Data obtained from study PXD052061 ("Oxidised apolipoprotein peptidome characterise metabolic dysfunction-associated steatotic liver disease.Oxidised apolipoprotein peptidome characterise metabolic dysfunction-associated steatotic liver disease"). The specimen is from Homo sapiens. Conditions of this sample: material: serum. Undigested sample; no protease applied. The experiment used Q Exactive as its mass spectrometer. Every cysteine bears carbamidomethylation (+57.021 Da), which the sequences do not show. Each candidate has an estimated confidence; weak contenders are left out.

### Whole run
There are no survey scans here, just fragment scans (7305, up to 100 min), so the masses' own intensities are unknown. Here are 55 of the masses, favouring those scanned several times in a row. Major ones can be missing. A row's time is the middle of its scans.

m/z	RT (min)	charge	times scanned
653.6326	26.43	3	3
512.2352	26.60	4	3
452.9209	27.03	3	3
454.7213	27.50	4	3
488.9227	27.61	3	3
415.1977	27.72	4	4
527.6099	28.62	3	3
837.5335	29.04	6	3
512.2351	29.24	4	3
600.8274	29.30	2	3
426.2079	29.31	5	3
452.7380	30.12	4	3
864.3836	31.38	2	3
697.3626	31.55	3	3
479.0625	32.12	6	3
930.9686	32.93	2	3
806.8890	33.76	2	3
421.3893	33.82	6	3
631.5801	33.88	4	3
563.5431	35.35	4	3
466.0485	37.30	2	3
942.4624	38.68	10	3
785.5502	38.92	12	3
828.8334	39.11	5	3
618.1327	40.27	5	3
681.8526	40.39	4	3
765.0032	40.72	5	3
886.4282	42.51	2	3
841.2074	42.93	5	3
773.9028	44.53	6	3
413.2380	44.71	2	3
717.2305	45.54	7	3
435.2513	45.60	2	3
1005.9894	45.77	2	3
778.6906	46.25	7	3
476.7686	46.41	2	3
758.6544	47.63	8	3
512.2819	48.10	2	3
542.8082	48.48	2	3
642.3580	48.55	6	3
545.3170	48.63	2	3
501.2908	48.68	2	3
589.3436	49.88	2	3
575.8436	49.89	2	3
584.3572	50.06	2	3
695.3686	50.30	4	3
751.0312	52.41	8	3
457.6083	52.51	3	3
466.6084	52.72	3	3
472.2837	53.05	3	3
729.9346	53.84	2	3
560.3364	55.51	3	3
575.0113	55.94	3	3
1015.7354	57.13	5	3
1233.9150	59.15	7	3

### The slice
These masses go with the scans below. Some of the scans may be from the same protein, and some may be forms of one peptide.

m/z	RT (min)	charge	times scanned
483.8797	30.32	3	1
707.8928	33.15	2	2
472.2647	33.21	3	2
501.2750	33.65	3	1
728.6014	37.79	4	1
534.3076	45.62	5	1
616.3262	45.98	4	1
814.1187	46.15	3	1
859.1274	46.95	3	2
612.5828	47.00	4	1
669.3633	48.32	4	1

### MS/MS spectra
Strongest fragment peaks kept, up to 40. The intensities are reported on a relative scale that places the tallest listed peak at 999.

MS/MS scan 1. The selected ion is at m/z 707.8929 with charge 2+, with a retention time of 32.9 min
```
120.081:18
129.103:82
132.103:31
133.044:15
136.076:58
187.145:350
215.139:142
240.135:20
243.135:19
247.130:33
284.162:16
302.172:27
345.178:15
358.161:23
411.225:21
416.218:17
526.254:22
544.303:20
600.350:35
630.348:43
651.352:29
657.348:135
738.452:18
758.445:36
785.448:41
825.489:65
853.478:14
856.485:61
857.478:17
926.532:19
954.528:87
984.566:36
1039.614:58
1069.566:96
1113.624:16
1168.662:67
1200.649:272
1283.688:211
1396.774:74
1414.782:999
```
Ranking:
- TLSEKAKPALEDL [99%]
Source protein: Apolipoprotein A-I (APOA1, P02647)
Annotation: 132.103 [y1], 187.145 [a2], 215.139 [b2], 243.135 [int LE], 247.130 [y2], 284.162 [b3-H2O], 302.172 [b3], 345.178 [int SEK], 358.161 [y3-H2O], 411.225 [int PALE], 416.218 [int SEKA], 526.254 [int PALED], 630.348 [b6], 657.348 [y6], 758.445 [b7], 785.448 [y7], 856.485 [y8], 926.532 [b9], 984.566 [y9], 1039.614 [b10], 1113.624 [y10], 1168.662 [b11], 1200.649 [y11], 1283.688 [b12], 1414.782 [precursor]

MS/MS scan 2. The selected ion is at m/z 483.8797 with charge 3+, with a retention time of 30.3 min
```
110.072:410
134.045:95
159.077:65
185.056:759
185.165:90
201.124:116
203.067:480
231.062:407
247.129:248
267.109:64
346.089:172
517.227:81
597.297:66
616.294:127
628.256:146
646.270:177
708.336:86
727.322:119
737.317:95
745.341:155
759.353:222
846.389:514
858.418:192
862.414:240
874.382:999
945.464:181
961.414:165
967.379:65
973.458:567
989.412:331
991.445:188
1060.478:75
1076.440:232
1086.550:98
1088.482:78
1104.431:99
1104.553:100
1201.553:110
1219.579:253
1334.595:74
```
Ranking:
- DDDLEHQGGHVLD [99%]
Source protein: Kininogen-1 (KNG1, P01042)
Annotation: 110.072 [immonium H], 134.045 [y1], 203.067 [a2], 231.062 [b2], 247.129 [y2], 267.109 [int EH], 346.089 [b3], 597.297 [y6], 708.336 [y7-NH3], 862.414 [y8], 967.379 [b9], 973.458 [y9-H2O], 991.445 [y9], 1076.440 [a10], 1086.550 [y10-H2O], 1104.431 [b10], 1104.553 [y10], 1201.553 [y11-H2O], 1219.579 [y11], 1334.595 [y12]

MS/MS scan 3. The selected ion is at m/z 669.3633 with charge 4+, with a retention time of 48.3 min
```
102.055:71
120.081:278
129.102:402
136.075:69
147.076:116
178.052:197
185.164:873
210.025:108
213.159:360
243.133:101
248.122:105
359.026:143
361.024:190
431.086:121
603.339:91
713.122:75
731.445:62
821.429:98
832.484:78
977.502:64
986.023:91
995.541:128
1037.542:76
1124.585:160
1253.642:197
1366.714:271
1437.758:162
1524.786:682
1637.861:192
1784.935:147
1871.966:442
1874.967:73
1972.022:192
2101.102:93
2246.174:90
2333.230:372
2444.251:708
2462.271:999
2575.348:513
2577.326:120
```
Ranking:
- VLESFKVSFLSALEEYTKKLNTQ [99%]
Source protein: Apolipoprotein A-I (APOA1, P02647)
Annotation: 102.055 [immonium E], 120.081 [immonium F], 136.075 [immonium Y], 147.076 [y1], 185.164 [a2], 213.159 [b2], 243.133 [int LE], 248.122 [y2], 603.339 [y5], 731.445 [y6], 821.429 [y21 3+], 832.484 [y7], 977.502 [y17-NH3 2+], 986.023 [y17 2+], 995.541 [y8], 1124.585 [y9], 1253.642 [y10], 1366.714 [y11], 1437.758 [y12], 1524.786 [y13], 1637.861 [y14], 1784.935 [y15], 1871.966 [y16], 2246.174 [y19], 2333.230 [y20], 2444.251 [y21-H2O], 2462.271 [y21], 2575.348 [y22]

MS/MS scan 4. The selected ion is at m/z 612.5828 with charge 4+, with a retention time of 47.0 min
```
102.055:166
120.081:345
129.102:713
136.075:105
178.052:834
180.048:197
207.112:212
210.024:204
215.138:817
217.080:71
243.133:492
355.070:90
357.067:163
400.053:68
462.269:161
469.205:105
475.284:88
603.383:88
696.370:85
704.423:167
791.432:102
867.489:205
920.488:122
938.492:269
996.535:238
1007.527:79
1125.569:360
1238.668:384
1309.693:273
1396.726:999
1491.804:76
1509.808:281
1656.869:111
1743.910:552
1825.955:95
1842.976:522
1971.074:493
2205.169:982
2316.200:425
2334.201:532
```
Ranking:
- LESFKVSFLSALEEYTKKLNT [99%]
Source protein: Apolipoprotein A-I (APOA1, P02647)
Annotation: 102.055 [y1-H2O], 120.081 [immonium F], 136.075 [immonium Y], 215.138 [a2], 217.080 [y2-NH3], 243.133 [b2], 462.269 [int SFKV], 475.284 [y4], 603.383 [y5], 704.423 [y6], 791.432 [b7], 867.489 [y7], 920.488 [b8-H2O], 938.492 [b8], 996.535 [y8], 1125.569 [y9], 1238.668 [y10], 1309.693 [y11], 1396.726 [y12], 1491.804 [y13-H2O], 1509.808 [y13], 1656.869 [y14], 1825.955 [y16-NH3], 1842.976 [y16], 1971.074 [y17], 2205.169 [y19], 2316.200 [y20-H2O], 2334.201 [y20]

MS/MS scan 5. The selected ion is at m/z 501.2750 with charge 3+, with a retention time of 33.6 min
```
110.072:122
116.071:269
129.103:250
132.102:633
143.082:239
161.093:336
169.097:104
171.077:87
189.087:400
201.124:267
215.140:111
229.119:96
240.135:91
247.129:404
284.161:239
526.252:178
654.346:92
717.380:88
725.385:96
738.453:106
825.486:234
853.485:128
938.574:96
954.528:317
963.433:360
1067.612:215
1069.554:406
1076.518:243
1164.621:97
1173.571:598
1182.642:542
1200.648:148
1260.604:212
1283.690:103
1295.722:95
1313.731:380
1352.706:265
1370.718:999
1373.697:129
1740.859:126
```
Relative to scan 1, this peptide measures about 87.03 Da heavier. Shared peaks include that scan's y1, y2 and y11. Moved by the same mass: scan 1's b6 to 717.380 (b7 here), b12 to 1370.718 (b13 here).
Ranking:
- STLSEKAKPALEDL [90%]
Source protein: Apolipoprotein A-I (APOA1, P02647)
Annotation: 132.102 [y1], 161.093 [a2], 169.097 [int PA], 171.077 [b2-H2O], 189.087 [b2], 201.124 [int LS], 215.140 [int TL], 229.119 [y2-H2O], 247.129 [y2], 284.161 [b3-H2O], 526.252 [int PALED], 717.380 [b7], 1182.642 [y11-H2O], 1200.648 [y11], 1295.722 [y12-H2O], 1313.731 [y12], 1352.706 [b13-H2O], 1370.718 [b13]

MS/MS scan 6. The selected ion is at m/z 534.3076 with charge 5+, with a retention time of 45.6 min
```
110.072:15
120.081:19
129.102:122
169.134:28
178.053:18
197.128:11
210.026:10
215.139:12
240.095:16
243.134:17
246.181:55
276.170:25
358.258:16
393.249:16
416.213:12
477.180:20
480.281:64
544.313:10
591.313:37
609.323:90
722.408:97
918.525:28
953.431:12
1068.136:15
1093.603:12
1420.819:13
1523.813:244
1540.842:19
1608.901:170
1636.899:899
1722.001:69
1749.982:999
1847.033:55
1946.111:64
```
Ranking:
- SEKAKPALEDLRQGLLPVLESFKV [90%]
Source protein: Apolipoprotein A-I (APOA1, P02647)
Annotation: 120.081 [immonium F], 197.128 [y3 2+], 215.139 [int LE-CO], 243.134 [int LE], 246.181 [y2], 276.170 [int FK], 393.249 [y3], 416.213 [b4], 480.281 [y4], 544.313 [b5], 591.313 [y5-H2O], 609.323 [y5], 722.408 [y6], 918.525 [y8], 1523.813 [b14], 1608.901 [a15], 1636.899 [b15], 1749.982 [b16], 1847.033 [b17], 1946.111 [b18]

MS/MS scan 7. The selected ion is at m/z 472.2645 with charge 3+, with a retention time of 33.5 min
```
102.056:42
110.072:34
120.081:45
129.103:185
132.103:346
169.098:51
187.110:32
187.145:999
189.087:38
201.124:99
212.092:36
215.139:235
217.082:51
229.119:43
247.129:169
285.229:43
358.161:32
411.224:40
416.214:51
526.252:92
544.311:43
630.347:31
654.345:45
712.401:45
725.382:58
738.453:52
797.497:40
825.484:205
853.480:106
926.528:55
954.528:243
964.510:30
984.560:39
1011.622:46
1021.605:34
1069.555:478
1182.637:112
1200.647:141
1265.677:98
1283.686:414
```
Same neutral mass as scan 1, in a different charge state. Shared peaks include scan 1's b2, b6, b9, b12, y1, y2 and y11.
Ranking:
- TLSEKAKPALEDL [99%]
Source protein: Apolipoprotein A-I (APOA1, P02647)
Annotation: 102.056 [immonium E], 132.103 [y1], 169.098 [int PA], 187.145 [a2], 189.087 [int SE-CO], 201.124 [int LS], 215.139 [b2], 217.082 [int SE], 229.119 [y2-H2O], 247.129 [y2], 358.161 [y3-H2O], 411.224 [int PALE], 416.214 [int SEKA], 526.252 [int PALED], 630.347 [b6], 926.528 [b9], 1021.605 [b10-H2O], 1182.637 [y11-H2O], 1200.647 [y11], 1265.677 [b12-H2O], 1283.686 [b12]

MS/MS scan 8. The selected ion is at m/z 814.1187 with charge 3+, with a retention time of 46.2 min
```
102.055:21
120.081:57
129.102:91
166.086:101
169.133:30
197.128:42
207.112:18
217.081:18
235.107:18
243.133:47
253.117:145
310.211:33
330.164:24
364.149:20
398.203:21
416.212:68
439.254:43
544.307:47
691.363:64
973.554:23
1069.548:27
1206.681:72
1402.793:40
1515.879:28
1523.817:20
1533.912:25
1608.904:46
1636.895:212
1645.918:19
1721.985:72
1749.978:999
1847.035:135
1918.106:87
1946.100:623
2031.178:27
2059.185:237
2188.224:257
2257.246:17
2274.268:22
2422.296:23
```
Relative to scan 6, the neutral mass is about 227.17 Da lighter. Recurring here: scan 6's b4, b5, b14, b15, b16, b17 and b18. Shifted by that mass: that scan's y3 to 166.086 (y1 here), y4 to 253.117 (y2 here), y8 to 691.363 (y6 here).
Ranking:
- SEKAKPALEDLRQGLLPVLESF [99%]
Source protein: Apolipoprotein A-I (APOA1, P02647)
Annotation: 102.055 [immonium E], 120.081 [immonium F], 166.086 [y1], 169.133 [int PV-CO], 197.128 [int PV], 217.081 [b2], 235.107 [y2-H2O], 243.133 [int LE], 253.117 [y2], 310.211 [int LPV], 330.164 [int LES], 364.149 [y3-H2O], 398.203 [b4-H2O], 416.212 [b4], 439.254 [int PVLE], 544.307 [b5], 691.363 [y6], 973.554 [b18 2+], 1069.548 [b10], 1523.817 [b14], 1608.904 [a15], 1636.895 [b15], 1721.985 [a16], 1749.978 [b16], 1847.035 [b17], 1918.106 [a18], 1946.100 [b18], 2031.178 [a19], 2059.185 [b19], 2188.224 [b20], 2257.246 [b21-H2O]

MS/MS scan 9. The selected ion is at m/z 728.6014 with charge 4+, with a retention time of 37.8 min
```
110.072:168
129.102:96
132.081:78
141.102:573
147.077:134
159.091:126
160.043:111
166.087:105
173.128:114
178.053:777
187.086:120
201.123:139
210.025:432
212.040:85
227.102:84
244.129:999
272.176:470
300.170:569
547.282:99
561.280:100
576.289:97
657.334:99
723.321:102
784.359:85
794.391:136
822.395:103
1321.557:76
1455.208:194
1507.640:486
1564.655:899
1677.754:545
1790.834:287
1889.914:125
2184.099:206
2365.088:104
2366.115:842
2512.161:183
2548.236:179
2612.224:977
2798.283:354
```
Ranking:
- LWVM(ox)PNHQVLLGPEEDQDHIYHPQ [98%]
Source protein: Proline-rich acidic protein 1 (PRAP1, Q96NZ9)
Annotation: 110.072 [immonium H], 147.077 [y1], 159.091 [immonium W], 227.102 [y2-NH3], 244.129 [y2], 272.176 [a2], 300.170 [b2], 561.280 [b9 2+], 576.289 [int PNHQV], 657.334 [y5], 794.391 [y6], 1507.640 [y12], 1564.655 [y13], 1677.754 [y14], 1790.834 [y15], 1889.914 [y16], 2366.115 [y20], 2612.224 [y22], 2798.283 [y23]

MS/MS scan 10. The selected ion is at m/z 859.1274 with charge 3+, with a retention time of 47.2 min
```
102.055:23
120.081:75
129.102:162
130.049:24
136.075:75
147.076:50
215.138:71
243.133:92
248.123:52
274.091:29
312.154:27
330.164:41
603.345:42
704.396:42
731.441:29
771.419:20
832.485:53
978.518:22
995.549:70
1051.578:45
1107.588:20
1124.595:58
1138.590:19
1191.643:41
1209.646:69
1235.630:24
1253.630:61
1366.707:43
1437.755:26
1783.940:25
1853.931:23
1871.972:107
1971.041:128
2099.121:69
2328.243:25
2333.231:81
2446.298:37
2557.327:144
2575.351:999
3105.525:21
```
Against scan 3, this peptide measures about 99.06 Da lighter. The peaks in common include that scan's y7, y8, y9, y10, y11, y12, y16 and y20.
Ranking:
- LESFKVSFLSALEEYTKKLNTQ [99%]
Source protein: Apolipoprotein A-I (APOA1, P02647)
Annotation: 102.055 [immonium E], 120.081 [immonium F], 130.049 [y1-NH3], 136.075 [immonium Y], 147.076 [y1], 215.138 [a2], 243.133 [b2], 248.123 [y2], 312.154 [b3-H2O], 330.164 [b3], 603.345 [y5], 704.396 [b6], 731.441 [y6], 832.485 [y7], 978.518 [y8-NH3], 995.549 [y8], 1051.578 [b9], 1124.595 [y9], 1191.643 [b11-H2O], 1209.646 [b11], 1235.630 [y10-H2O], 1253.630 [y10], 1366.707 [y11], 1437.755 [y12], 1871.972 [y16], 1971.041 [y17], 2099.121 [y18], 2328.243 [b20], 2333.231 [y20], 2575.351 [precursor]

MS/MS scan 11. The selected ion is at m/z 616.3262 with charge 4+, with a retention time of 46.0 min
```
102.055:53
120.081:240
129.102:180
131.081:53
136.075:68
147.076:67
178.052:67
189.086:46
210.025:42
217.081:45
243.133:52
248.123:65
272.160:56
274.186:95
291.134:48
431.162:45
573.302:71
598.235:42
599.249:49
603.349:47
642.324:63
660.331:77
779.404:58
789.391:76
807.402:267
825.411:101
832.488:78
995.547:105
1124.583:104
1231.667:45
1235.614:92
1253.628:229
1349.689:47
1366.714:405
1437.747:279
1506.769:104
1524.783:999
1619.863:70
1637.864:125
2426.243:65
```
Against scan 10, this peptide measures about 113.08 Da lighter. The peaks in common include scan 10's y2, y5, y7, y8, y9, y10, y11 and y12. Shifted by that mass: that scan's b3 to 217.081 (b2 here).
Ranking:
- ESFKVSFLSALEEYTKKLNTQ [99%]
Source protein: Apolipoprotein A-I (APOA1, P02647)
Annotation: 102.055 [a1], 120.081 [immonium F], 136.075 [immonium Y], 147.076 [y1], 189.086 [a2], 217.081 [b2], 243.133 [int LE], 248.123 [y2], 272.160 [int LSA], 573.302 [b5-H2O], 603.349 [y5], 660.331 [b6-H2O], 807.402 [b7-H2O], 825.411 [b7], 832.488 [y7], 995.547 [y8], 1124.583 [y9], 1235.614 [y10-H2O], 1253.628 [y10], 1349.689 [y11-NH3], 1366.714 [y11], 1437.747 [y12], 1506.769 [y13-H2O], 1524.783 [y13], 1619.863 [y14-H2O], 1637.864 [y14]

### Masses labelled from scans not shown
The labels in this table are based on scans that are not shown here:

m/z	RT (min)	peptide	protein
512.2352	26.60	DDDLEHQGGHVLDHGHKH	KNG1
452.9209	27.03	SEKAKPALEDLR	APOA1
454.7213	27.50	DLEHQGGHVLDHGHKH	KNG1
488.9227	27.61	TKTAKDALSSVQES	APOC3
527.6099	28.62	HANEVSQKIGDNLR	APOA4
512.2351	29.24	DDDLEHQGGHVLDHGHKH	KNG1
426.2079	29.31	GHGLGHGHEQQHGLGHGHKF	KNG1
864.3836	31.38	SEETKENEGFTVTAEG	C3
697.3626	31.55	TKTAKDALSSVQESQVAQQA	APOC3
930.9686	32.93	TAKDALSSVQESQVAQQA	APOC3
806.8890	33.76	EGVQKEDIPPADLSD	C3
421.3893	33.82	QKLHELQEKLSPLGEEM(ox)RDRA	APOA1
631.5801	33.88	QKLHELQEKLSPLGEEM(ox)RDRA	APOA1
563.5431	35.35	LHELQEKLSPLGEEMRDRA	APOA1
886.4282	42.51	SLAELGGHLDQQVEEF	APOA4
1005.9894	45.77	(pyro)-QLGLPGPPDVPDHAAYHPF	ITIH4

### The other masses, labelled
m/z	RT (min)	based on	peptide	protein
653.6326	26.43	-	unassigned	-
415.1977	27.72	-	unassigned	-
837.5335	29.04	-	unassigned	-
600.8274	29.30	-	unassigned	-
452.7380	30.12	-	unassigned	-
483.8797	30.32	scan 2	DDDLEHQGGHVLD	KNG1
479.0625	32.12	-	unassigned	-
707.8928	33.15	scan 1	TLSEKAKPALEDL	APOA1
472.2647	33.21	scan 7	TLSEKAKPALEDL	APOA1
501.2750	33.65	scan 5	STLSEKAKPALEDL	APOA1
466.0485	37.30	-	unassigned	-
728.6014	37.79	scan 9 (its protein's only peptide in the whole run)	LWVM(ox)PNHQVLLGPEEDQDHIYHPQ	PRAP1 (rests on one peptide)
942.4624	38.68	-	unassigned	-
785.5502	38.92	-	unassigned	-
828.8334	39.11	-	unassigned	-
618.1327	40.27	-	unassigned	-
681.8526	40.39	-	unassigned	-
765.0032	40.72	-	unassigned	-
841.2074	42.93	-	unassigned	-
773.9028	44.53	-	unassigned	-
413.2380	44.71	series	probably an ethoxylated polymer, in a series with steps of C2H4O	-
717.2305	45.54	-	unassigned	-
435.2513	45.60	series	probably an ethoxylated polymer, in a series with steps of C2H4O	-
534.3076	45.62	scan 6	SEKAKPALEDLRQGLLPVLESFKV	APOA1
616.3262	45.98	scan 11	ESFKVSFLSALEEYTKKLNTQ	APOA1
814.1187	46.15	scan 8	SEKAKPALEDLRQGLLPVLESF	APOA1
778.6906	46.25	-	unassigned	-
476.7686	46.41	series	probably an ethoxylated polymer, in a series with steps of C2H4O	-
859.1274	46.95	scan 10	LESFKVSFLSALEEYTKKLNTQ	APOA1
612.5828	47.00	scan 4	LESFKVSFLSALEEYTKKLNT	APOA1
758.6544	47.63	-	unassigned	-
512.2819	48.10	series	probably an ethoxylated polymer, in a series with steps of C2H4O	-
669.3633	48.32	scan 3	VLESFKVSFLSALEEYTKKLNTQ	APOA1
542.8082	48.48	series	probably an ethoxylated polymer, in a series with steps of C2H4O	-
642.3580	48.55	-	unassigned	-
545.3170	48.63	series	probably an ethoxylated polymer, in a series with steps of C2H4O	-
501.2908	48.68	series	probably an ethoxylated polymer, in a series with steps of C2H4O	-
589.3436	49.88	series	probably an ethoxylated polymer, in a series with steps of C2H4O	-
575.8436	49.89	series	probably an ethoxylated polymer, in a series with steps of C2H4O	-
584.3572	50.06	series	probably an ethoxylated polymer, in a series with steps of C2H4O	-
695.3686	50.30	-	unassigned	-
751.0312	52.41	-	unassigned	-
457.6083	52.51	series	probably an ethoxylated polymer, in a series with steps of C2H4O	-
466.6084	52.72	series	probably an ethoxylated polymer, in a series with steps of C2H4O	-
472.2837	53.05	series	probably an ethoxylated polymer, in a series with steps of C2H4O	-
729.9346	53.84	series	probably an ethoxylated polymer, in a series with steps of C2H4O	-
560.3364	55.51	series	probably an ethoxylated polymer, in a series with steps of C2H4O	-
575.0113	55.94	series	probably an ethoxylated polymer, in a series with steps of C2H4O	-
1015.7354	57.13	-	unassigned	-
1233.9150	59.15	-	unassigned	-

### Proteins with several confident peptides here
- Scans 1, 3, 4, 5, 6, 7, 8, 10 and 11: 8 peptides of Apolipoprotein A-I (APOA1, P02647). These scans cover residues 225-267 of its 267 residues.